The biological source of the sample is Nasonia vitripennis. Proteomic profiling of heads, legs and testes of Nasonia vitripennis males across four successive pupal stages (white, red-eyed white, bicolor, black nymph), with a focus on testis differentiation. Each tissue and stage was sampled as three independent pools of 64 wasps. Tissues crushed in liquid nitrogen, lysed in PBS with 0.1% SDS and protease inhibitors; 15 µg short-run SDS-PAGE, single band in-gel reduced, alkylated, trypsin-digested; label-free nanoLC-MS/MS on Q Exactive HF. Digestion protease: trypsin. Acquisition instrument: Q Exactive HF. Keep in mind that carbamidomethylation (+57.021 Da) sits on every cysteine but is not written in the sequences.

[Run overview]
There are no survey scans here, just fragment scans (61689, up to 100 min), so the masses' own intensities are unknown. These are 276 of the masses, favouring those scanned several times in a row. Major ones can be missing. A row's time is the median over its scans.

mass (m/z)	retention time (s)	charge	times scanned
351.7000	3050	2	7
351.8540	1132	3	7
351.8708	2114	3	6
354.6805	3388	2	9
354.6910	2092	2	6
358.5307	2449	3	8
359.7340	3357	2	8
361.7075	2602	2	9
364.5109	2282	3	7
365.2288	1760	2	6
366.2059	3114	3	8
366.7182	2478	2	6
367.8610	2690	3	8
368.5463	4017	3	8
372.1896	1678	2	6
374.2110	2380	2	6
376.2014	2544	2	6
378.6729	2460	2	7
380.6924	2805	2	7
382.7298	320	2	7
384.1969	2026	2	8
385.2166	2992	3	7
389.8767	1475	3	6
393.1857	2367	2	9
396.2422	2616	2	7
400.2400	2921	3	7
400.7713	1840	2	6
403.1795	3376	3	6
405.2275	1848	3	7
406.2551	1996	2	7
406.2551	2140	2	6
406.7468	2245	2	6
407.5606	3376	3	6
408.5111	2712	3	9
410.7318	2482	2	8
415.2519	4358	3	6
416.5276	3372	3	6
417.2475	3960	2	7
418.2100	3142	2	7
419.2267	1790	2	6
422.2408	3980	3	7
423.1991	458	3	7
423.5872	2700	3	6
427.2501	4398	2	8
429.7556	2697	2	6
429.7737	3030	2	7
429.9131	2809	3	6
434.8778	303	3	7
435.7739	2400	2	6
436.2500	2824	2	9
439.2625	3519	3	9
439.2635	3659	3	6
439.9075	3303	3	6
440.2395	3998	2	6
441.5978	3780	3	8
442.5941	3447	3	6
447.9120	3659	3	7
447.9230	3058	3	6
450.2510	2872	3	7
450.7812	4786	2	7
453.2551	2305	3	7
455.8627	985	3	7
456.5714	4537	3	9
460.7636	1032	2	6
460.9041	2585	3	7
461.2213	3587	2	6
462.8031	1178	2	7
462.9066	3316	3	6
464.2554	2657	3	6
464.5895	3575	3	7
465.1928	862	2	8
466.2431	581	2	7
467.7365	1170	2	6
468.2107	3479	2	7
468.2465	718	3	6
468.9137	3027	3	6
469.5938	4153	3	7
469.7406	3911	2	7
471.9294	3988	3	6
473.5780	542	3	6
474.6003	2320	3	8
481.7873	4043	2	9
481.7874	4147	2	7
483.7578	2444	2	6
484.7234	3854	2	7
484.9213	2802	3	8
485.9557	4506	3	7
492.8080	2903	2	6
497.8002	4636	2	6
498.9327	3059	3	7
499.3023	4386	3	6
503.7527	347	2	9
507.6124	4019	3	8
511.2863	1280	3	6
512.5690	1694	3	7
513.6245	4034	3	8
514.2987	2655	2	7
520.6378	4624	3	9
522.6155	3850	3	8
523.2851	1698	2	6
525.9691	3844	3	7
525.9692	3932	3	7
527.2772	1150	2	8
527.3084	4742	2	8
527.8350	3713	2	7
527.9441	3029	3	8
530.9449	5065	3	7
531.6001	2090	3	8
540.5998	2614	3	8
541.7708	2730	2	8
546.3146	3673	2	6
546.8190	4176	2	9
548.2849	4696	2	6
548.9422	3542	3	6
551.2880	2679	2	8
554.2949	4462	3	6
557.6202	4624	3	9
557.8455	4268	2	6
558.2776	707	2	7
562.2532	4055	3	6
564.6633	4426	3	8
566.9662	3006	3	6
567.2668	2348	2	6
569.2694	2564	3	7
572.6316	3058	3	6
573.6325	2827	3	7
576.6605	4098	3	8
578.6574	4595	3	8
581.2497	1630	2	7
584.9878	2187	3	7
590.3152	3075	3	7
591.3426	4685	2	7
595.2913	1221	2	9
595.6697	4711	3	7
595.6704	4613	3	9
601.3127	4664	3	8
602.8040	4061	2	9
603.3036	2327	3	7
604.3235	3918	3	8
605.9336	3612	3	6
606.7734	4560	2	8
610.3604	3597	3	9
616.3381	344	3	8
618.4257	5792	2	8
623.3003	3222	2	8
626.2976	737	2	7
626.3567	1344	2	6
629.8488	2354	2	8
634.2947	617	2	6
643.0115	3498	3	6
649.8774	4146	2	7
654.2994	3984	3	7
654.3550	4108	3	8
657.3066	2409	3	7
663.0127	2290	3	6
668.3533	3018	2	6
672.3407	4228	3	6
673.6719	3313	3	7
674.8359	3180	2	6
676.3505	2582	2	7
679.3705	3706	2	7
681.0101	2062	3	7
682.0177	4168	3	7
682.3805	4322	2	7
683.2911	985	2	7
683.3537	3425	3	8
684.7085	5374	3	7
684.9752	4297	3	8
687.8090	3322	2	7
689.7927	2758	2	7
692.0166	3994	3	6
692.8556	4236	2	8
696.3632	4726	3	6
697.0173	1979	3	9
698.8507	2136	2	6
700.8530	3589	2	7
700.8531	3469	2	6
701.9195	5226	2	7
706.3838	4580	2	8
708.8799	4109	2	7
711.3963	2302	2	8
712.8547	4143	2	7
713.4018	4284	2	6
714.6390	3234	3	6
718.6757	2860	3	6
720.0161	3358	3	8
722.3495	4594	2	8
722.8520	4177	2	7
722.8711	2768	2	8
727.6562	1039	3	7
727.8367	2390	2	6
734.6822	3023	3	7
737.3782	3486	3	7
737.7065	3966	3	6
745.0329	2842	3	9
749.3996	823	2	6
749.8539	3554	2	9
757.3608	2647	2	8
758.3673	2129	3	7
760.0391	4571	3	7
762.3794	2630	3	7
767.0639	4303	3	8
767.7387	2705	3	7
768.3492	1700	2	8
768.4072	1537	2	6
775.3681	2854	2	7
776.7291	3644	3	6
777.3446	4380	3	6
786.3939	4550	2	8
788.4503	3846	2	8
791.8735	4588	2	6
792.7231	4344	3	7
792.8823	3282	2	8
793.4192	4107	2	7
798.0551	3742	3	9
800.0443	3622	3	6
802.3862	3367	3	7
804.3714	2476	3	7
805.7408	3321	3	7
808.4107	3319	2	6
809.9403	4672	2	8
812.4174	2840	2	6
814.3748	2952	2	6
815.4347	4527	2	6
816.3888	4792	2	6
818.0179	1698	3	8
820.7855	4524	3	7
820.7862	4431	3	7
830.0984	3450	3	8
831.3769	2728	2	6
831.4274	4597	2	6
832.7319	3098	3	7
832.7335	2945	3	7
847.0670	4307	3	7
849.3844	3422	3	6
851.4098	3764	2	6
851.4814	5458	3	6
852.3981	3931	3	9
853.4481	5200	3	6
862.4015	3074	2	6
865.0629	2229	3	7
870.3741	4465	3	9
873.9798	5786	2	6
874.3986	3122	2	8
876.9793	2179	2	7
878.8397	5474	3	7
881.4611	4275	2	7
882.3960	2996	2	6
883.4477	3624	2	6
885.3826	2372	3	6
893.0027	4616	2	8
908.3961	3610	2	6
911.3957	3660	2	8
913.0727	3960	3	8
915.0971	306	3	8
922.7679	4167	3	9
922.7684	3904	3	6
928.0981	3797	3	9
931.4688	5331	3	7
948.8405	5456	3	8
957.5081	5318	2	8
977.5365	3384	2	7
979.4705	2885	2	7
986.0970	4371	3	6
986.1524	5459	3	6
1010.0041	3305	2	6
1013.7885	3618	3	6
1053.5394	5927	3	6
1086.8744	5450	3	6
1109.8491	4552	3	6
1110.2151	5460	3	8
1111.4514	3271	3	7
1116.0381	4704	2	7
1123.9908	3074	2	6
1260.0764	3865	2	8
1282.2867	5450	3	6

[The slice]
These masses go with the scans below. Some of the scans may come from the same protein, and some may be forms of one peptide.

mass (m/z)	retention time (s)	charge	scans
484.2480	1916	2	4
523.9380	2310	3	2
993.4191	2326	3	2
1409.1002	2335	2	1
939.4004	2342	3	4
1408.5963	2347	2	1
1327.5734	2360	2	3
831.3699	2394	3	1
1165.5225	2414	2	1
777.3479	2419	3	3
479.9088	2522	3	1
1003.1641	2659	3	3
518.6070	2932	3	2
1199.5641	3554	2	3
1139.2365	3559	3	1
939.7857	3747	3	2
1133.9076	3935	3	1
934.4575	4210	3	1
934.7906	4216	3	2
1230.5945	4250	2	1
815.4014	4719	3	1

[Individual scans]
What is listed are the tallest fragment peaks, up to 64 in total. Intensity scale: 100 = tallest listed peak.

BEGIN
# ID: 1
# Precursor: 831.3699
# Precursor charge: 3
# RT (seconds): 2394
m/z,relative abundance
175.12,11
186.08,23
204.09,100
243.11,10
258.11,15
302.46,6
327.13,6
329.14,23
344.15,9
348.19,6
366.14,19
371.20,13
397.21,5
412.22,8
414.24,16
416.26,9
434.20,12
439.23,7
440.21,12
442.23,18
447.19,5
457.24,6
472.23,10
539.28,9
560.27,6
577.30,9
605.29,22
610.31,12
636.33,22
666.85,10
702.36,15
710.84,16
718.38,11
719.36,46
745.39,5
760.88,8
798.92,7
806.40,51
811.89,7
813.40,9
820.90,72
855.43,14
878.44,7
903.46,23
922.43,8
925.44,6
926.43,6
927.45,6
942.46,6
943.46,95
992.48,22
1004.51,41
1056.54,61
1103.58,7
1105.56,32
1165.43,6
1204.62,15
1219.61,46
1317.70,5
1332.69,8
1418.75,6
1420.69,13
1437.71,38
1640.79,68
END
Best match: GYN(HexNAc2Hex4)VTGTFNIHSK (90%)
Protein: Apolipophorins (100120378, A0A7M7G5E8)
Annotation: 204.09: oxonium HexNAc; 820.90: Y1++; 1640.79: Y1; 719.36: Y0++; 1004.51: y9; 1437.71: Y0; 186.08: oxonium HexNAc-H2O; 903.46: y8; 366.14: oxonium HexHexNAc; 371.20: y3; 434.20: b4; 922.43: Y2++; 1103.58: y10; 745.39: y6

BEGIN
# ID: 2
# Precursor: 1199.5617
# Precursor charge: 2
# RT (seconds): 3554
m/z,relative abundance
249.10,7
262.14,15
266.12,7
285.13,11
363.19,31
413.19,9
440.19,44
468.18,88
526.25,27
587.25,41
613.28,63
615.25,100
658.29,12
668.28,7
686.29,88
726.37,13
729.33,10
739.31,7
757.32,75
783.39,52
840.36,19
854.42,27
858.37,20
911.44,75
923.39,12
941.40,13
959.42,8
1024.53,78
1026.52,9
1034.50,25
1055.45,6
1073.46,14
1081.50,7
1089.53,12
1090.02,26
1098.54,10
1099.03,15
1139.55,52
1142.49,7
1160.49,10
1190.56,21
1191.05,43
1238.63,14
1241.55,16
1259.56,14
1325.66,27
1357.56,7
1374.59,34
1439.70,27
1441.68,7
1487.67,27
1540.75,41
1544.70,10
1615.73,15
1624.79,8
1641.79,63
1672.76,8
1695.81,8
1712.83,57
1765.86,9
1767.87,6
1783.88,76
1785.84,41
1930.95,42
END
Best match: SDQHFAATTNSVDLGAGLSYTDK (99%)
Protein: Apolipophorins (100120378, A0A7M7G5E8)
Annotation: 615.25: b5; 468.18: b4; 686.29: b6; 1024.53: y10; 1783.88: y18; 757.32: b7; 911.44: y9; 613.28: y5; 1641.79: y16; 1712.83: y17; 783.39: y7; 1139.55: y11; 440.19: a4; 1191.05: precursor-NH3++; 1930.95: y19; 587.25: a5; 1785.84: b18; 1540.75: y15; 1374.59: b13; 363.19: y3; 1325.66: y13; 526.25: y4; 1487.67: b14; 854.42: y8; 1439.70: y14; 1090.02: y21-NH3++; 1034.50: y20++; 858.37: b8; 840.36: b8-H2O; 1241.55: b12-H2O; 262.14: y2; 1615.73: b16; 1238.63: y12; 1073.46: b10; 1259.56: b12; 726.37: y6; 941.40: b9-H2O; 658.29: a6; 1089.53: y21-H2O++; 285.13: HF internal; 1160.49: b11; 1544.70: b15; 729.33: a7; 1098.54: y21++; 413.19: QHF internal; 1765.86: y18-H2O; 1672.76: b17; 1695.81: y17-NH3; 959.42: b9; 668.28: b6-H2O; 1357.56: b13-NH3; 266.12: QH internal; 1142.49: b11-H2O; 739.31: b7-H2O; 1055.45: b10-H2O

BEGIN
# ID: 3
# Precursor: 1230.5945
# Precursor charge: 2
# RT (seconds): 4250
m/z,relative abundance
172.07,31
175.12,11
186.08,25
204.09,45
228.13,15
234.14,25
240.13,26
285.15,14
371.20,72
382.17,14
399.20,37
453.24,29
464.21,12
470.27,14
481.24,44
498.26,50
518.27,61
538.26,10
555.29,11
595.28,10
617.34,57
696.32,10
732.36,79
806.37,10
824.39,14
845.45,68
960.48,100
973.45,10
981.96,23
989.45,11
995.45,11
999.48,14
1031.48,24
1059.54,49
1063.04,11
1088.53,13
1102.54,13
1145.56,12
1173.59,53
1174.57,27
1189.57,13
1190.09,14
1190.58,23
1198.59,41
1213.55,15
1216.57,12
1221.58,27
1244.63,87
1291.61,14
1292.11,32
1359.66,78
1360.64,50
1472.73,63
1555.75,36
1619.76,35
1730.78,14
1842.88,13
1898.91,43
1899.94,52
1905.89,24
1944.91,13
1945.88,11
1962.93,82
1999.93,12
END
Best match: GNLNVGGTQM(ox)LDANVDIDVFHSK (99%)
Protein: Apolipophorins (100120378, A0A7M7G5E8)
Annotation: 960.48: y8; 1244.63: y11; 1962.93: y18; 732.36: y6; 1359.66: y12; 371.20: y3; 845.45: y7; 1472.73: y13; 518.27: y4; 617.34: y5; 1173.59: y10; 498.26: b5; 1059.54: y9; 481.24: b5-NH3; 1898.91: y18-CH4SO; 1198.59: precursor-CH4SO++; 399.20: b4; 1619.76: y14; 172.07: b2; 1221.58: precursor-H2O++; 234.14: y2; 1031.48: y19++; 1905.89: y17; 981.96: y18++; 228.13: NL internal; 285.15: b3; 1730.78: y15-NH3; 382.17: b4-NH3; 470.27: a5; 824.39: b9-NH3; 1944.91: y18-H2O; 1088.53: y20++; 1216.57: b12; 1945.88: y18-NH3; 555.29: b6; 595.28: b7-NH3; 696.32: b8-NH3; 538.26: b6-NH3; 973.45: y18-NH3++

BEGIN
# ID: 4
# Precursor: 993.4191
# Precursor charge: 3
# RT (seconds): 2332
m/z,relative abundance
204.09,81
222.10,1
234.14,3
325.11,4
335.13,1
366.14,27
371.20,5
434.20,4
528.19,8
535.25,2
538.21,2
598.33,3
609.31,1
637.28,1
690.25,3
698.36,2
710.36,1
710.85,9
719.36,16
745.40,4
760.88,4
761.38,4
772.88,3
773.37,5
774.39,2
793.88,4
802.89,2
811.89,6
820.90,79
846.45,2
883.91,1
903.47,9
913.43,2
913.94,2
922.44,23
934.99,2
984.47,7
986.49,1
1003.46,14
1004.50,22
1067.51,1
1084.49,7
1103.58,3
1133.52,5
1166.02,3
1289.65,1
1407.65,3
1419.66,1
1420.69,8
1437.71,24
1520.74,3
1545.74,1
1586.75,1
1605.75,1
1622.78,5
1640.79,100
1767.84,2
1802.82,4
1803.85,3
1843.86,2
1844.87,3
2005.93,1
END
Best match: GYN(HexNAc2Hex7)VTGTFNIHSK (90%)
Protein: Apolipophorins (100120378, A0A7M7G5E8)
Annotation: 1640.79: Y1; 204.09: oxonium HexNAc; 820.90: Y1++; 366.14: oxonium HexHexNAc; 1437.71: Y0; 922.44: Y2++; 1004.50: y9; 719.36: Y0++; 1003.46: Y3++; 903.47: y8; 528.19: oxonium Hex2HexNAc; 1084.49: Y4++; 371.20: y3; 434.20: b4; 745.40: y6; 1103.58: y10; 234.14: y2; 598.33: y5; 1844.87: Y2 isotope; 1843.86: Y2; 846.45: y7; 535.25: b5; 2005.93: Y3; 1067.51: b10; 335.13: b3; 609.31: y11++

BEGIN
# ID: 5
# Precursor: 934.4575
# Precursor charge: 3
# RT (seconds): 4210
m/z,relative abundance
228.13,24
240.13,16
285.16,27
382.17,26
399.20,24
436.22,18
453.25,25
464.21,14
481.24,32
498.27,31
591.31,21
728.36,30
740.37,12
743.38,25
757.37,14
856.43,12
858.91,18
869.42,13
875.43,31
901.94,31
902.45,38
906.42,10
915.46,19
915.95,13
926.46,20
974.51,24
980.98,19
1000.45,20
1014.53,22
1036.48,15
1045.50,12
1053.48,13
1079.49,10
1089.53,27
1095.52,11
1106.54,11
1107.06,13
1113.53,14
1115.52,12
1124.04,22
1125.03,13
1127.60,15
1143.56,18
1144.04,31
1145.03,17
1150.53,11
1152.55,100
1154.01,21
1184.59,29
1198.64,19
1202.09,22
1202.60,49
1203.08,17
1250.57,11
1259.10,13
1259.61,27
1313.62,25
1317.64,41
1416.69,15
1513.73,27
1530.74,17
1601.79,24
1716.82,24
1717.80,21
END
Relative to scan 3, this peptide measures about 341.18 Da heavier. The peaks in common include that scan's b3, b4 and b5. Moved by the same mass, divided by the ion's charge: scan 3's y18++ to 1152.55 (y21++ here), y19++ to 1202.09 (y22++ here), y20++ to 1259.10 (y23++ here).
Best match: GNLNVGGTQMLDANVDIDVFHSKNDK (99%)
Protein: Apolipophorins (100120378, A0A7M7G5E8)
Annotation: 1152.55: y21++; 1202.60: y10; 1317.64: y11; 481.24: b5-NH3; 498.27: b5; 1144.04: y21-NH3++; 875.43: y7; 728.36: y6; 1184.59: y10-H2O; 1259.61: y23++ isotope; 1089.53: y9; 285.16: b3; 1513.73: y13-NH3; 382.17: b4-NH3; 399.20: b4; 1716.82: y15; 974.51: y8; 1601.79: y14; 228.13: NL internal; 1124.04: y20++; 1202.09: y22++; 591.31: y5; 915.46: y16++; 980.98: y17++; 1143.56: y21-H2O++; 858.91: y15++; 1530.74: y13; 1036.48: y18-NH3++; 1416.69: y12; 757.37: y13-NH3++; 1259.10: y23++; 1115.52: y20-NH3++; 1250.57: y23-NH3++; 1095.52: y19++

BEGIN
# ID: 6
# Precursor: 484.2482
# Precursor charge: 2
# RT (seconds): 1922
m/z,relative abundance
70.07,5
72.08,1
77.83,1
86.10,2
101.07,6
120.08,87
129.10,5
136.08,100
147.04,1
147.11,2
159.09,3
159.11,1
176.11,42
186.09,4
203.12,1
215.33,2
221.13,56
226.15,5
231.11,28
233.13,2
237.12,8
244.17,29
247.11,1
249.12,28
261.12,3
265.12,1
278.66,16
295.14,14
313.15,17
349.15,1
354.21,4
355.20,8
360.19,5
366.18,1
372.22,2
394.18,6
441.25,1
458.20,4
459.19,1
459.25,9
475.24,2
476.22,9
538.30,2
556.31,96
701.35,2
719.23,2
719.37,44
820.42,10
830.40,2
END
Best match: FTYPSQPK (99%)
Protein: Apolipophorins (100120378, A0A7M7G5E8)
Annotation: 136.08: Y immonium; 556.31: y5; 120.08: F immonium; 221.13: a2; 719.37: y6; 244.17: y2; 249.12: b2; 231.11: b2-H2O; 313.15: PSQ internal; 278.66: y5++; 295.14: PSQ-H2O internal; 820.42: y7; 459.25: y4; 476.22: YPSQ internal; 237.12: TY-CO internal; 355.20: y3-NH3; 101.07: Q immonium; 394.18: b3-H2O; 360.19: y6++; 226.15: y2-H2O; 70.07: P immonium; 129.10: y1-H2O; 354.21: y3-H2O; 261.12: YP internal; 538.30: y5-H2O; 372.22: y3; 233.13: YP-CO internal; 701.35: y6-H2O; 147.11: y1; 475.24: precursor-H2O++; 265.12: TY internal; 247.11: TY-H2O internal

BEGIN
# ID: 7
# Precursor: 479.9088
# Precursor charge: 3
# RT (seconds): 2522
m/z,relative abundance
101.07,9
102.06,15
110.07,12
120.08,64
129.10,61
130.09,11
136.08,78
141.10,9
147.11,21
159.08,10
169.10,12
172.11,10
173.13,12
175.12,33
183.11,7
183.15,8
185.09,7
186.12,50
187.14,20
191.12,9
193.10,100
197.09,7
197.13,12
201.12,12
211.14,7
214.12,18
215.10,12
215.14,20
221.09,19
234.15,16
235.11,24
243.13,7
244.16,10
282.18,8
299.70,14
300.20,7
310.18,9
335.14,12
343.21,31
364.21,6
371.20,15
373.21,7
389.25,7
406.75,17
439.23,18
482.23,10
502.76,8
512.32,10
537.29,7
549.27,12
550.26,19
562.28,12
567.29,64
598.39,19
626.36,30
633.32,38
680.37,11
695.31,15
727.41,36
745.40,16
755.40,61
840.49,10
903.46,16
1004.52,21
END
Best match: GYNVTGTFNIHSK (99%)
Protein: Apolipophorins (100120378, A0A7M7G5E8)
Annotation: 193.10: a2; 136.08: Y immonium; 120.08: F immonium; 129.10: y1-H2O; 147.11: y1; 1004.52: y9; 221.09: b2; 745.40: y6; 903.46: y8; 234.15: y2; 371.20: y3; 110.07: H immonium; 335.14: b3; 130.09: y1-NH3; 502.76: y9++; 373.21: y6++

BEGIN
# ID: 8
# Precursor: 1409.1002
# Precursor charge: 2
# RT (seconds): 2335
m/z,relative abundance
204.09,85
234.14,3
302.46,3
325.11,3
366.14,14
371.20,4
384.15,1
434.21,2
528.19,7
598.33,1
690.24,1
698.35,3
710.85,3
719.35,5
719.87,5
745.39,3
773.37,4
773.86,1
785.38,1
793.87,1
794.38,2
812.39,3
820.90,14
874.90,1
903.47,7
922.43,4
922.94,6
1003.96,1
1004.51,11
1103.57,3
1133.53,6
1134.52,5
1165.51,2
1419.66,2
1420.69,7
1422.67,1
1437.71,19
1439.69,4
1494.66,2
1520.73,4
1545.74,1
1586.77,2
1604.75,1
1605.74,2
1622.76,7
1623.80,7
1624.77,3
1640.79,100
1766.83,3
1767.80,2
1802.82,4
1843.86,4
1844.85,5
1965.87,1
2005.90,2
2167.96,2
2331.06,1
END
Best match: GYN(HexNAc2Hex6)VTGTFNIHSK picked at isotope +1 (90%)
Protein: Apolipophorins (100120378, A0A7M7G5E8)
Annotation: 1640.79: Y1; 204.09: oxonium HexNAc; 1437.71: Y0; 366.14: oxonium HexHexNAc; 820.90: Y1++; 1004.51: y9; 528.19: oxonium Hex2HexNAc; 903.47: y8; 719.35: Y0++; 1844.85: Y2 isotope; 1843.86: Y2; 922.43: Y2++; 371.20: y3; 745.39: y6; 234.14: y2; 1103.57: y10; 2167.96: Y4; 434.21: b4; 1165.51: Y5++; 2005.90: Y3; 598.33: y5

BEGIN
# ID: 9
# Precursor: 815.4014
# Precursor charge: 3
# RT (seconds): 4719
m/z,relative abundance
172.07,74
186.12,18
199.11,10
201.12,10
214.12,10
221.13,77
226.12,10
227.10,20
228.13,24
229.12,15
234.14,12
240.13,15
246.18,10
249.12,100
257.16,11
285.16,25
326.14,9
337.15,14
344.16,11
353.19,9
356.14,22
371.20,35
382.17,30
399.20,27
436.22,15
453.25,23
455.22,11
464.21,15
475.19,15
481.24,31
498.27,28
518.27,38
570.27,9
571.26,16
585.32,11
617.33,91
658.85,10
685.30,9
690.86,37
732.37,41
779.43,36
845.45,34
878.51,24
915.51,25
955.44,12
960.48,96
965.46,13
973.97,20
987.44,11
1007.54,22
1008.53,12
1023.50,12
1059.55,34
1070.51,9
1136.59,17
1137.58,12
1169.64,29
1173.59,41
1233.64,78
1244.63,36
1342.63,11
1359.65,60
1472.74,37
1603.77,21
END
Compared with scan 3, the neutral mass is about 15.99 Da lighter. Recurring here: scan 3's y6, y7, y8, y9, y10, y11, y12 and y13. Shifted by that mass, divided by the ion's charge: scan 3's y14 to 1603.77, y18++ to 973.97, y19++ to 1023.50.
Best match: GNLNVGGTQMLDANVDIDVFHSK (99%)
Protein: Apolipophorins (100120378, A0A7M7G5E8)
Annotation: 960.48: y8; 172.07: b2; 1359.65: y12; 1173.59: y10; 732.37: y6; 518.27: y4; 1472.74: y13; 1244.63: y11; 371.20: y3; 845.45: y7; 1059.55: y9; 481.24: b5-NH3; 382.17: b4-NH3; 498.27: b5; 399.20: b4; 285.16: b3; 228.13: NL internal; 1603.77: y14; 973.97: y18++; 186.12: NV-CO internal; 229.12: LD internal; 965.46: y18-NH3++; 1023.50: y19++; 234.14: y2; 257.16: a3; 1342.63: y12-NH3; 344.16: GGTQ internal; 214.12: NV internal; 201.12: LD-CO internal; 353.19: y3-H2O

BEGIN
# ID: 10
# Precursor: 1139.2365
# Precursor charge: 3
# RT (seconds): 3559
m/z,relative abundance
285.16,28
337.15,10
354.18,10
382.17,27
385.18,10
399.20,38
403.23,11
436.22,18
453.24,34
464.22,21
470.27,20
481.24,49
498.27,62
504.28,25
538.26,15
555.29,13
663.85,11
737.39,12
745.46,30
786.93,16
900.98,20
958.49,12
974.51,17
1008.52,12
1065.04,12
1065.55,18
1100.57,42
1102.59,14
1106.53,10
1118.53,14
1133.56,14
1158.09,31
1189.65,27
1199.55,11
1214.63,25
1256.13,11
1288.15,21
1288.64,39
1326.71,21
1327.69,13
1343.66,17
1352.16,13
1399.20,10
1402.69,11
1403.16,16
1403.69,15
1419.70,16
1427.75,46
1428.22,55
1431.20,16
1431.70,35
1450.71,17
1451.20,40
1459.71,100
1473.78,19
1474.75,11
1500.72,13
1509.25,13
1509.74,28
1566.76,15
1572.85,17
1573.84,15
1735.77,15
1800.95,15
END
Relative to scan 3, this peptide measures about 955.51 Da heavier. Shared peaks include scan 3's b3, b4, b5 and b6. Moved by the same mass: scan 3's y2 to 1189.65 (y11 here), y3 to 1326.71 (y12 here), y4 to 1473.78 (y13 here), y5 to 1572.85 (y14 here), y7 to 1800.95 (y16 here).
Best match: GNLNVGGTQM(ox)LDANVDIDVFHSKNDKITANAK (99%)
Protein: Apolipophorins (100120378, A0A7M7G5E8)
Annotation: 1459.71: y27++; 498.27: b5; 481.24: b5-NH3; 1100.57: y20++; 1451.20: y27-NH3++; 1288.64: y23++ isotope; 399.20: b4; 1431.70: y26++ isotope; 1158.09: y21++; 745.46: y7; 1509.74: y28++ isotope; 285.16: b3; 1189.65: y11; 382.17: b4-NH3; 504.28: y5; 1214.63: y22++; 1288.15: y23++; 1326.71: y12; 470.27: a5; 900.98: y16++; 1473.78: y13; 1065.55: y19++ isotope; 974.51: y9; 1343.66: y24-NH3++; 1450.71: y27-H2O++; 1572.85: y14; 1431.20: y26++; 786.93: y14++; 1800.95: y16; 538.26: b6-NH3; 1133.56: precursor-NH3+++; 1509.25: y28++; 1500.72: b15; 555.29: b6; 1352.16: y24++; 737.39: y13++; 1065.04: y19++; 958.49: y17++; 403.23: y4; 1402.69: y25++; 663.85: y12++; 1199.55: b12-NH3; 1399.20: y26-CH4SO++

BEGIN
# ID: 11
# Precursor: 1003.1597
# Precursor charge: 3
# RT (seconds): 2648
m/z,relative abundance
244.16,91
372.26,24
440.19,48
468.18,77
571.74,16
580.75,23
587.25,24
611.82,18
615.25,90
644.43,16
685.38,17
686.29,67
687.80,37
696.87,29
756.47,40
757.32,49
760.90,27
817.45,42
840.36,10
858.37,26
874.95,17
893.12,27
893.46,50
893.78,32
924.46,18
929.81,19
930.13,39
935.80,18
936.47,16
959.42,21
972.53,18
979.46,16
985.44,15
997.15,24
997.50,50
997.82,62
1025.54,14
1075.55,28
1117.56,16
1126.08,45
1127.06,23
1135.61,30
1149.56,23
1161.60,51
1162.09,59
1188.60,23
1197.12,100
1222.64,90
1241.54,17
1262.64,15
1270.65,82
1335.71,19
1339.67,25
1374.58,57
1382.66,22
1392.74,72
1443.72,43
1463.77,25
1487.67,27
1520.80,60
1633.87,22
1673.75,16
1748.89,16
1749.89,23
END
Relative to scan 2, the neutral mass is about 609.35 Da heavier. Recurring here: that scan's b4, b5, b6, b7, b8, b9, b13 and b14. Moved by the same mass: that scan's y3 to 972.53 (y8 here), y4 to 1135.61 (y9 here), y5 to 1222.64 (y10 here), y6 to 1335.71 (y11 here), y7 to 1392.74 (y12 here).
Best match: SDQHFAATTNSVDLGAGLSYTDKQQKPK (99%)
Protein: Apolipophorins (100120378, A0A7M7G5E8)
Annotation: 1197.12: y23++; 244.16: y2; 615.25: b5; 1222.64: y10; 1270.65: y24++; 468.18: b4; 1392.74: y12; 686.29: b6; 1520.80: y14; 1374.58: b13; 1161.60: y22++; 997.50: precursor-NH3+++; 893.46: y25+++ isotope; 757.32: b7; 440.19: a4; 1126.08: y21++; 817.45: y15++; 756.47: y6; 687.80: b13++; 1135.61: y9; 696.87: y12++; 1075.55: y20++; 760.90: y14++; 1487.67: b14; 893.12: y25+++; 858.37: b8; 1463.77: y13; 372.26: y3; 997.15: precursor-H2O+++; 587.25: a5; 1188.60: y23-NH3++; 580.75: b11++; 1749.89: y16 isotope; 1382.66: b26++; 1633.87: y15; 959.42: b9; 1335.71: y11; 972.53: y8; 611.82: y10++; 1241.54: b12-H2O; 874.95: y16++; 1748.89: y16; 571.74: b11-H2O++; 1117.56: y21-NH3++; 840.36: b8-H2O

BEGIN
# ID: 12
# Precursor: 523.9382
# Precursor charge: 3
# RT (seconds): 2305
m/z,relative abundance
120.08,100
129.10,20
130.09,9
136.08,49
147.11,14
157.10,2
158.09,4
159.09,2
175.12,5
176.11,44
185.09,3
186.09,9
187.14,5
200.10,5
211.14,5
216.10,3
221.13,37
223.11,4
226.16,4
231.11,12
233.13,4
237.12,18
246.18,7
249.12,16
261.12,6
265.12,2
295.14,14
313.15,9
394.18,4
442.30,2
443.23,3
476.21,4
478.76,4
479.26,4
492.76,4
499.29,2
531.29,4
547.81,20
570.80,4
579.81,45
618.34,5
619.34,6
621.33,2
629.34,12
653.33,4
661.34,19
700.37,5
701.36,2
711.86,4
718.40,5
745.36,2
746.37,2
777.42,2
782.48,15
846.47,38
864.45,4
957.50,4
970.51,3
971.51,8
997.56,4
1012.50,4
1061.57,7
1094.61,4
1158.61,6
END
Against scan 6, the neutral mass is about 602.31 Da heavier. Recurring here: scan 6's b2 and y1. Shifted by that mass, divided by the ion's charge: scan 6's y2 to 846.47 (y7 here), y4 to 1061.57 (y9 here), y5 to 1158.61 (y10 here), y5++ to 579.81 (y10++ here), y6++ to 661.34 (y11++ here).
Best match: FTYPSQPKDM(ox)IVK (99%)
Protein: Apolipophorins (100120378, A0A7M7G5E8)
Annotation: 120.08: F immonium; 136.08: Y immonium; 579.81: y10++; 846.47: y7; 221.13: a2; 129.10: y1-H2O; 547.81: y10-CH4SO++; 661.34: y11++; 237.12: TY-CO internal; 249.12: b2; 782.48: y7-CH4SO; 147.11: y1; 295.14: PSQ-H2O internal; 231.11: b2-H2O; 629.34: y11-CH4SO++; 313.15: PSQ internal; 130.09: y1-NH3; 246.18: y2; 1061.57: y9; 1158.61: y10; 261.12: YP internal; 700.37: PKDM(ox)IV internal; 476.21: YPSQ internal; 479.26: y8-NH3++; 233.13: YP-CO internal; 653.33: PSQPKD internal; 957.50: y8-NH3; 531.29: y9++; 1094.61: y10-CH4SO; 570.80: y10-H2O++; 711.86: y12++; 394.18: b3-H2O; 226.16: PK internal; 478.76: y8-H2O++; 216.10: SQ internal; 185.09: PS internal; 265.12: TY internal; 442.30: y4-CH4SO; 621.33: y5; 499.29: y9-CH4SO++; 157.10: PS-CO internal

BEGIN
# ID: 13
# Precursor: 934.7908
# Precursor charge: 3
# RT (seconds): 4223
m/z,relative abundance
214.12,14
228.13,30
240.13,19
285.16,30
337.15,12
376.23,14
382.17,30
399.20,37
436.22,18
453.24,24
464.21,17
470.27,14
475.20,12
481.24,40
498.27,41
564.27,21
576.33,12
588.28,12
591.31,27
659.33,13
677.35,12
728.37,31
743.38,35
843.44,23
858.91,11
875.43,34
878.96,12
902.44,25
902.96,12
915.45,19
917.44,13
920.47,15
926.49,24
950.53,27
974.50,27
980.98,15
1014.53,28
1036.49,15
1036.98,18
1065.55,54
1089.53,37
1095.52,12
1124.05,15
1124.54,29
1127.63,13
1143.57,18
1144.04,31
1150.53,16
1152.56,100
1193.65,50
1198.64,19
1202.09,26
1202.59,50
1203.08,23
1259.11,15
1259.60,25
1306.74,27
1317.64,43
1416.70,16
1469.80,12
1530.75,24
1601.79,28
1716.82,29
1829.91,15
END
Best match: GNLNVGGTQMLDANVDIDVFHSKNDK picked at isotope +1 (99%)
Protein: Apolipophorins (100120378, A0A7M7G5E8)
Annotation: 1152.56: y21++; 1202.59: y10; 1317.64: y11; 498.27: b5; 481.24: b5-NH3; 399.20: b4; 1089.53: y9; 875.43: y7; 1144.04: y21-NH3++; 728.37: y6; 285.16: b3; 382.17: b4-NH3; 228.13: NL internal; 1716.82: y15; 1601.79: y14; 591.31: y5; 974.50: y8; 1202.09: y22++; 1259.60: y23++ isotope; 1530.75: y13; 915.45: y16++; 1416.70: y12; 980.98: y17++; 1124.05: y20++; 1829.91: y16; 1259.11: y23++; 1036.49: y18-NH3++; 470.27: a5; 214.12: NV internal; 659.33: y11++; 1095.52: y19++; 858.91: y15++

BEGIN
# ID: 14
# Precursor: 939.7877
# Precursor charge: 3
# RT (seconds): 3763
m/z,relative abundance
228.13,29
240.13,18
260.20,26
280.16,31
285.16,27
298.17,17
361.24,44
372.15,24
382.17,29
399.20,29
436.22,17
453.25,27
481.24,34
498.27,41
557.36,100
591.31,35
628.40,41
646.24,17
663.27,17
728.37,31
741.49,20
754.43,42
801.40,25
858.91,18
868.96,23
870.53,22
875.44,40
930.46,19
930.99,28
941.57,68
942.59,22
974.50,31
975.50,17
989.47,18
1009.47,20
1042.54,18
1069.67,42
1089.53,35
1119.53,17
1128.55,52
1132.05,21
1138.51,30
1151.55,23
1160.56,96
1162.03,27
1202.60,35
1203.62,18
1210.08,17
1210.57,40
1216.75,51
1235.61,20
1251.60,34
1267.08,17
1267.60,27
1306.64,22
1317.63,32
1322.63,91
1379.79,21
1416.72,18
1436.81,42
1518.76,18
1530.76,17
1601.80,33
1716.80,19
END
Compared with scan 5, this peptide measures about 15.99 Da heavier. Shared peaks include that scan's y9, y10, y11, y12, y13, y14, y15 and y15++. Shifted by that mass, divided by the ion's charge: scan 5's y20++ to 1132.05, y21++ to 1160.56, y22++ to 1210.08, y23++ to 1267.08.
Best match: GNLNVGGTQM(ox)LDANVDIDVFHSKNDK (99%)
Protein: Apolipophorins (100120378, A0A7M7G5E8)
Annotation: 1160.56: y21++; 1128.55: y21-CH4SO++; 498.27: b5; 875.44: y7; 591.31: y5; 1089.53: y9; 1202.60: y10; 481.24: b5-NH3; 1601.80: y14; 1317.63: y11; 974.50: y8; 728.37: y6; 382.17: b4-NH3; 399.20: b4; 285.16: b3; 801.40: y14++; 1151.55: y21-H2O++; 1132.05: y20++; 1716.80: y15; 1416.72: y12; 858.91: y15++; 1267.08: y23++; 1530.76: y13; 1210.08: y22++

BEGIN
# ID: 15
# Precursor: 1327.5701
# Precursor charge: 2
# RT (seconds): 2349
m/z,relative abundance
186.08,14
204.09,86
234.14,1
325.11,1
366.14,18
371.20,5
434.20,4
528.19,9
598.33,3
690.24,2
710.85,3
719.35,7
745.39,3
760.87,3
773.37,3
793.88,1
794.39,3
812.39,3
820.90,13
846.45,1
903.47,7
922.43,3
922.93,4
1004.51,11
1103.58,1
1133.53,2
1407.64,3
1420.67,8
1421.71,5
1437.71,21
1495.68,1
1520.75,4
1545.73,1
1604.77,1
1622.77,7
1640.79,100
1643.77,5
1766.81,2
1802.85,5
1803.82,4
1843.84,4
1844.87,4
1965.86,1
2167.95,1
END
Best match: GYN(HexNAc2Hex5)VTGTFNIHSK (90%)
Protein: Apolipophorins (100120378, A0A7M7G5E8)
Annotation: 1640.79: Y1; 204.09: oxonium HexNAc; 1437.71: Y0; 366.14: oxonium HexHexNAc; 186.08: oxonium HexNAc-H2O; 820.90: Y1++; 1004.51: y9; 528.19: oxonium Hex2HexNAc; 719.35: Y0++; 903.47: y8; 371.20: y3; 922.93: Y2++ isotope; 1843.84: Y2; 434.20: b4; 922.43: Y2++; 598.33: y5; 745.39: y6; 2167.95: Y4; 1103.58: y10; 846.45: y7; 234.14: y2

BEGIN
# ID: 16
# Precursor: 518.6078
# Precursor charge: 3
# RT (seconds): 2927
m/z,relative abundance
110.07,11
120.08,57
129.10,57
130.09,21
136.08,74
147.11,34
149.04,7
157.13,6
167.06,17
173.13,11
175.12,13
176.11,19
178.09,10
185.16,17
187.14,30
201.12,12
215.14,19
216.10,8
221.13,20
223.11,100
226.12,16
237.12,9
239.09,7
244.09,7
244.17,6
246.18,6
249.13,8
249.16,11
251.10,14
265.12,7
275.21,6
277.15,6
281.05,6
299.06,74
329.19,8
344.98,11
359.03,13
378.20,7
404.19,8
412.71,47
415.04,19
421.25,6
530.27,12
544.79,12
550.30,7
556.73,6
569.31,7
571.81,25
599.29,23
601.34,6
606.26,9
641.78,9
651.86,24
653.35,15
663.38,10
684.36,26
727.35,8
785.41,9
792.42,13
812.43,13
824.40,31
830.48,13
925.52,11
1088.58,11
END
Compared with scan 12, this peptide measures about 15.99 Da lighter. Shared peaks include scan 12's y1 and y2. Shifted by that mass, divided by the ion's charge: that scan's y7 to 830.48, y10++ to 571.81, y11++ to 653.35.
Best match: FTYPSQPKDMIVK (90%); alternatively SYTLYLKDYMKK picked at isotope +1 (5%)
Different peptides fit this precursor.
Protein: Apolipophorins (100120378, A0A7M7G5E8)
Annotation, assuming the first: 136.08: Y immonium; 129.10: y1-H2O; 120.08: F immonium; 147.11: y1; 571.81: y10++; 130.09: y1-NH3; 221.13: a2; 653.35: y11++; 830.48: y7; 246.18: y2
Probable co-eluting peptide: NEELEFVR (2+), giving 175.12: y1; 244.09: b2; 421.25: y3; 550.30: y4; 663.38: y5; 792.42: y6

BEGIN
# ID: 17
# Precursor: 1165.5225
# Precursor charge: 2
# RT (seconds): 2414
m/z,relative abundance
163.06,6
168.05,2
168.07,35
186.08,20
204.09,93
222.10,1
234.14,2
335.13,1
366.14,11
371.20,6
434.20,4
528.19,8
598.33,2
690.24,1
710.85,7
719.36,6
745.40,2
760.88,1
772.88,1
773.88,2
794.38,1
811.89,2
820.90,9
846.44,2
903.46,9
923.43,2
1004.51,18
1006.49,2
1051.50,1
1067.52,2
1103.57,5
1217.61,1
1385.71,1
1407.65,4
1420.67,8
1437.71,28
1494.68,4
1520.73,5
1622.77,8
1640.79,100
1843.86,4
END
Best match: GYN(HexNAc2Hex3)VTGTFNIHSK (90%)
Protein: Apolipophorins (100120378, A0A7M7G5E8)
Annotation: 1640.79: Y1; 204.09: oxonium HexNAc; 168.07: oxonium HexNAc-2H2O; 1437.71: Y0; 186.08: oxonium HexNAc-H2O; 1004.51: y9; 366.14: oxonium HexHexNAc; 820.90: Y1++; 903.46: y8; 528.19: oxonium Hex2HexNAc; 719.36: Y0++; 371.20: y3; 1103.57: y10; 1843.86: Y2; 434.20: b4; 598.33: y5; 234.14: y2; 1067.52: b10; 745.40: y6; 846.44: y7; 1217.61: y11; 335.13: b3

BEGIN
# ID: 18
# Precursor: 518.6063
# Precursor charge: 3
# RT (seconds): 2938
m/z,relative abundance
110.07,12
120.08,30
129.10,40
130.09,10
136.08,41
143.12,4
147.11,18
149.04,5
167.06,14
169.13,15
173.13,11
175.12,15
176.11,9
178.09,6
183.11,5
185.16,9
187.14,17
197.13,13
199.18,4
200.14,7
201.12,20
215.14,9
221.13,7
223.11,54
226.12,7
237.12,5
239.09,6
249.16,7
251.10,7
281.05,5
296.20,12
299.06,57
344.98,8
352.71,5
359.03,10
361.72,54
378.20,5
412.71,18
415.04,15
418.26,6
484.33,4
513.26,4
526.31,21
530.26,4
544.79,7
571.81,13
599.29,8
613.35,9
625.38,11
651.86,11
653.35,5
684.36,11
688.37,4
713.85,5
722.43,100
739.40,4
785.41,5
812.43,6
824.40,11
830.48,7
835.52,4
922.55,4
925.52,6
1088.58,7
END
Same precursor as scan 16 and at about the same time. Recurring here: that scan's y1, y7, y10++ and y11++.
Best match: FTYPSQPKDMIVK (90%)
Protein: Apolipophorins (100120378, A0A7M7G5E8)
Annotation: 136.08: Y immonium; 129.10: y1-H2O; 120.08: F immonium; 147.11: y1; 571.81: y10++; 130.09: y1-NH3; 221.13: a2; 830.48: y7; 653.35: y11++
Probable co-eluting peptide: LSIPVTLHR (2+), giving 175.12: y1; 201.12: b2; 526.31: y4; 625.38: y5; 722.43: y6; 922.55: y8

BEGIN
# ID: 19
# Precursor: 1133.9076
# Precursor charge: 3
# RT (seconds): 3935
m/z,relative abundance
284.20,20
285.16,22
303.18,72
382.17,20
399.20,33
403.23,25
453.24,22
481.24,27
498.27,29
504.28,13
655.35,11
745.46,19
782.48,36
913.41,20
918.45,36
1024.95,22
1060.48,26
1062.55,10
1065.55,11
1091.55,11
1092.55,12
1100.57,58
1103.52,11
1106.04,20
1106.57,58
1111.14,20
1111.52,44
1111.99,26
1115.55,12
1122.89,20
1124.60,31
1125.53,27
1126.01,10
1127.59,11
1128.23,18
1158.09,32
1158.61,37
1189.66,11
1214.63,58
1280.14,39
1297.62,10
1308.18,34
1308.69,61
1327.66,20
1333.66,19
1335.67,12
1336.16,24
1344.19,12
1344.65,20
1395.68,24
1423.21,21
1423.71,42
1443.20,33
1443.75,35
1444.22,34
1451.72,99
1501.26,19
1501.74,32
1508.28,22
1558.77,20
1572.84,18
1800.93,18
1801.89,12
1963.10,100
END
Relative to scan 10, the neutral mass is about 15.99 Da lighter. The peaks in common include scan 10's y5, y7, y11, y14, y16, y20++, y21++ and y22++. Shifted by that mass, divided by the ion's charge: that scan's y23++ to 1280.14, y24++ to 1344.19, y26++ to 1423.21, y27++ to 1451.72, y28++ to 1501.26.
Best match: GNLNVGGTQMLDANVDIDVFHSKNDKITANAK (90%)
Protein: Apolipophorins (100120378, A0A7M7G5E8)
Annotation: 1451.72: y27++; 1308.69: y12-H2O; 1100.57: y20++; 1214.63: y22++; 1423.71: y26++ isotope; 1280.14: y23++; 399.20: b4; 1443.20: y27-NH3++; 1158.09: y21++; 498.27: b5; 481.24: b5-NH3; 403.23: y4; 1336.16: y24-NH3++ isotope; 285.16: b3; 1423.21: y26++; 382.17: b4-NH3; 1106.04: b21++; 745.46: y7; 1501.26: y28++; 1800.93: y16; 1128.23: precursor-NH3+++; 1572.84: y14; 504.28: y5; 1335.67: y24-NH3++; 1344.19: y24++; 1189.66: y11; 655.35: y12-NH3++

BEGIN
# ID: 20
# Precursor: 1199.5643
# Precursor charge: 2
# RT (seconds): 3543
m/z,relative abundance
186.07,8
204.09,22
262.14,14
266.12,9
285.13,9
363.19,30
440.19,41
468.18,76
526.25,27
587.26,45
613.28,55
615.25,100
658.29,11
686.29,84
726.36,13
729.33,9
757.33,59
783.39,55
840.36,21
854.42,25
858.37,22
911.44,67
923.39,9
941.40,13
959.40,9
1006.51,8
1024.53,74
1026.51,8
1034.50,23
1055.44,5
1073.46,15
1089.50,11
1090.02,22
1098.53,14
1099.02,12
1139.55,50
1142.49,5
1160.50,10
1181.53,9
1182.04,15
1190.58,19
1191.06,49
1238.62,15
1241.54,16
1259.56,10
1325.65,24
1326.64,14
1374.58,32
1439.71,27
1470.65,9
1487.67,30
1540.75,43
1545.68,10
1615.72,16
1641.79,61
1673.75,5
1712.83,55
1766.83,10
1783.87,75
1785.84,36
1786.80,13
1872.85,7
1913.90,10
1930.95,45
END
Same precursor as scan 2 and at about the same time. The peaks in common include that scan's y14, y15, y16, y17, y18, y19, y20++ and y21++.
Best match: SDQHFAATTNSVDLGAGLSYTDK (99%)
Protein: Apolipophorins (100120378, A0A7M7G5E8)
Annotation: 615.25: b5; 686.29: b6; 468.18: b4; 1783.87: y18; 1024.53: y10; 911.44: y9; 1641.79: y16; 757.33: b7; 1712.83: y17; 613.28: y5; 783.39: y7; 1139.55: y11; 1191.06: precursor-NH3++; 587.26: a5; 1930.95: y19; 1540.75: y15; 440.19: a4; 1785.84: b18; 1374.58: b13; 1487.67: b14; 363.19: y3; 526.25: y4; 1439.71: y14; 854.42: y8; 1325.65: y13; 1034.50: y20++; 1090.02: y21-NH3++; 858.37: b8; 840.36: b8-H2O; 1190.58: precursor-H2O++; 1615.72: b16; 1241.54: b12-H2O; 1073.46: b10; 1238.62: y12; 1098.53: y21++; 262.14: y2; 941.40: b9-H2O; 726.36: y6; 1160.50: b11; 1913.90: y19-NH3; 1259.56: b12; 1766.83: y18-NH3; 266.12: QH internal; 729.33: a7; 1470.65: b14-NH3; 1006.51: y10-H2O; 1872.85: b19; 1055.44: b10-H2O; 1142.49: b11-H2O

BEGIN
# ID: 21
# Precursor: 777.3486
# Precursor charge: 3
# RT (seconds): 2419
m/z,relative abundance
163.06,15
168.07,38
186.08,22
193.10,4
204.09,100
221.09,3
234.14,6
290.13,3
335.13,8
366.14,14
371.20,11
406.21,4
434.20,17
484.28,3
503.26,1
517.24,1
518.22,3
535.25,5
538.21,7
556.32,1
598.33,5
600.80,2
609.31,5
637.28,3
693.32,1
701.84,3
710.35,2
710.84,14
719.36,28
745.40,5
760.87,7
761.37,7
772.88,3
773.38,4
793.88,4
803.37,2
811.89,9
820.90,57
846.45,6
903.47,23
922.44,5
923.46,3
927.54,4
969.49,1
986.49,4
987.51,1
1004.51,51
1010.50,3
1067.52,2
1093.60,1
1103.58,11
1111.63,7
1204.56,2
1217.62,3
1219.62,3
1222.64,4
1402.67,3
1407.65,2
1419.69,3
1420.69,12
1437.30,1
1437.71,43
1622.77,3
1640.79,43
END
Best match: GYN(HexNAc2Hex3)VTGTFNIHSK (90%)
Protein: Apolipophorins (100120378, A0A7M7G5E8)
Annotation: 204.09: oxonium HexNAc; 820.90: Y1++; 1004.51: y9; 1437.71: Y0; 1640.79: Y1; 168.07: oxonium HexNAc-2H2O; 719.36: Y0++; 903.47: y8; 186.08: oxonium HexNAc-H2O; 434.20: b4; 366.14: oxonium HexHexNAc; 1103.58: y10; 371.20: y3; 335.13: b3; 234.14: y2; 846.45: y7; 535.25: b5; 922.44: Y2++; 745.40: y6; 609.31: y11++; 598.33: y5; 406.21: a4; 193.10: a2; 986.49: y9-H2O; 484.28: y4; 1217.62: y11; 221.09: b2; 518.22: b5-NH3; 1204.56: b11; 1067.52: b10; 600.80: y11-NH3++; 517.24: b5-H2O; 693.32: b7

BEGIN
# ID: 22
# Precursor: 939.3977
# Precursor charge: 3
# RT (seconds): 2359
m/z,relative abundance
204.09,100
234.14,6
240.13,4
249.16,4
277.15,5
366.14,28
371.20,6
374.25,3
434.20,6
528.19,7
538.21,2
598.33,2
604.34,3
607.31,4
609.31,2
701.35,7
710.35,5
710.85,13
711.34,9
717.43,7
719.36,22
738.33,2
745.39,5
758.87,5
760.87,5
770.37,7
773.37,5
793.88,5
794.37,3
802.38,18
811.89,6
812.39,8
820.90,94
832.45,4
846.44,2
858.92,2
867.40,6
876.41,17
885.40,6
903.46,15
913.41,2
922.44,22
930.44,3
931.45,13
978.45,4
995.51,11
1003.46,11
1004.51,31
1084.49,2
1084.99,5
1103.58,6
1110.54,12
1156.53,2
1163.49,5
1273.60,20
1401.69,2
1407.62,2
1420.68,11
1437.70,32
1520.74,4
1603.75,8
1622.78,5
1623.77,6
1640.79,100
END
Best match: GYN(HexNAc2Hex6)VTGTFNIHSK (90%)
Protein: Apolipophorins (100120378, A0A7M7G5E8)
Annotation: 204.09: oxonium HexNAc; 1640.79: Y1; 820.90: Y1++; 1437.70: Y0; 1004.51: y9; 366.14: oxonium HexHexNAc; 719.36: Y0++; 922.44: Y2++; 903.46: y8; 1003.46: Y3++; 528.19: oxonium Hex2HexNAc; 434.20: b4; 1103.58: y10; 234.14: y2; 371.20: y3; 1084.99: Y4++ isotope; 1084.49: Y4++; 598.33: y5; 846.44: y7; 609.31: y11++

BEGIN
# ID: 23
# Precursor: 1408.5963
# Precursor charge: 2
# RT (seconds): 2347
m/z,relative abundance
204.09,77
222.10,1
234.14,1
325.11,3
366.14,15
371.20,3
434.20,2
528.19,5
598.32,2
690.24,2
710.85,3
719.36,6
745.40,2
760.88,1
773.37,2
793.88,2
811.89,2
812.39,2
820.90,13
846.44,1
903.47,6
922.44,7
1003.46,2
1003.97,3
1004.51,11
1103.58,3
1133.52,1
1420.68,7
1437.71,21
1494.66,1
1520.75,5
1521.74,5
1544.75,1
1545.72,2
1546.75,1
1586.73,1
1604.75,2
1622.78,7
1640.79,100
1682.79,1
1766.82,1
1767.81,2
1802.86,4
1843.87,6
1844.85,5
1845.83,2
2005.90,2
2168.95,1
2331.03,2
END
Best match: GYN(HexNAc2Hex6)VTGTFNIHSK (90%)
Protein: Apolipophorins (100120378, A0A7M7G5E8)
Annotation: 1640.79: Y1; 204.09: oxonium HexNAc; 1437.71: Y0; 366.14: oxonium HexHexNAc; 820.90: Y1++; 1004.51: y9; 922.44: Y2++; 1843.87: Y2; 903.47: y8; 719.36: Y0++; 528.19: oxonium Hex2HexNAc; 371.20: y3; 1103.58: y10; 2005.90: Y3; 1003.46: Y3++; 434.20: b4; 745.40: y6; 598.32: y5; 234.14: y2; 846.44: y7

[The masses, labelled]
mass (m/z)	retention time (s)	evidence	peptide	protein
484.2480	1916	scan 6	FTYPSQPK	Apolipophorins (A0A7M7G5E8)
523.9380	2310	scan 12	FTYPSQPKDM(ox)IVK	Apolipophorins (A0A7M7G5E8)
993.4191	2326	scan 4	GYN(HexNAc2Hex7)VTGTFNIHSK	Apolipophorins (A0A7M7G5E8)
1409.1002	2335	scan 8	GYN(HexNAc2Hex6)VTGTFNIHSK picked at isotope +1	Apolipophorins (A0A7M7G5E8)
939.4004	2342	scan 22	GYN(HexNAc2Hex6)VTGTFNIHSK	Apolipophorins (A0A7M7G5E8)
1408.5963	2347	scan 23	GYN(HexNAc2Hex6)VTGTFNIHSK	Apolipophorins (A0A7M7G5E8)
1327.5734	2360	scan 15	GYN(HexNAc2Hex5)VTGTFNIHSK	Apolipophorins (A0A7M7G5E8)
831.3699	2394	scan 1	GYN(HexNAc2Hex4)VTGTFNIHSK	Apolipophorins (A0A7M7G5E8)
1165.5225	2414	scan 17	GYN(HexNAc2Hex3)VTGTFNIHSK	Apolipophorins (A0A7M7G5E8)
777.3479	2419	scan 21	GYN(HexNAc2Hex3)VTGTFNIHSK	Apolipophorins (A0A7M7G5E8)
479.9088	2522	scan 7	GYNVTGTFNIHSK	Apolipophorins (A0A7M7G5E8)
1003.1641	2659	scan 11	SDQHFAATTNSVDLGAGLSYTDKQQKPK	Apolipophorins (A0A7M7G5E8)
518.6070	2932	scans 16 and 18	FTYPSQPKDMIVK	Apolipophorins (A0A7M7G5E8)
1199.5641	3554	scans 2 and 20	SDQHFAATTNSVDLGAGLSYTDK	Apolipophorins (A0A7M7G5E8)
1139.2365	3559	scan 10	GNLNVGGTQM(ox)LDANVDIDVFHSKNDKITANAK	Apolipophorins (A0A7M7G5E8)
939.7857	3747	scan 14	GNLNVGGTQM(ox)LDANVDIDVFHSKNDK	Apolipophorins (A0A7M7G5E8)
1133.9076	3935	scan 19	GNLNVGGTQMLDANVDIDVFHSKNDKITANAK	Apolipophorins (A0A7M7G5E8)
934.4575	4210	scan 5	GNLNVGGTQMLDANVDIDVFHSKNDK	Apolipophorins (A0A7M7G5E8)
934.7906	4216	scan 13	GNLNVGGTQMLDANVDIDVFHSKNDK picked at isotope +1	Apolipophorins (A0A7M7G5E8)
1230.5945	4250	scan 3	GNLNVGGTQM(ox)LDANVDIDVFHSK	Apolipophorins (A0A7M7G5E8)
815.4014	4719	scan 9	GNLNVGGTQMLDANVDIDVFHSK	Apolipophorins (A0A7M7G5E8)

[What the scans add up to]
- Scans 1, 2, 3, 4, 5, 6, 7, 8, 9, 10, 11, 12, 13, 14, 15, 16, 17, 18, 19, 20, 21, 22 and 23: 8 peptides of Apolipophorins (100120378, A0A7M7G5E8). These scans cover residues 2217-2261, 2270-2282 and 2290-2317 of its 3385 residues.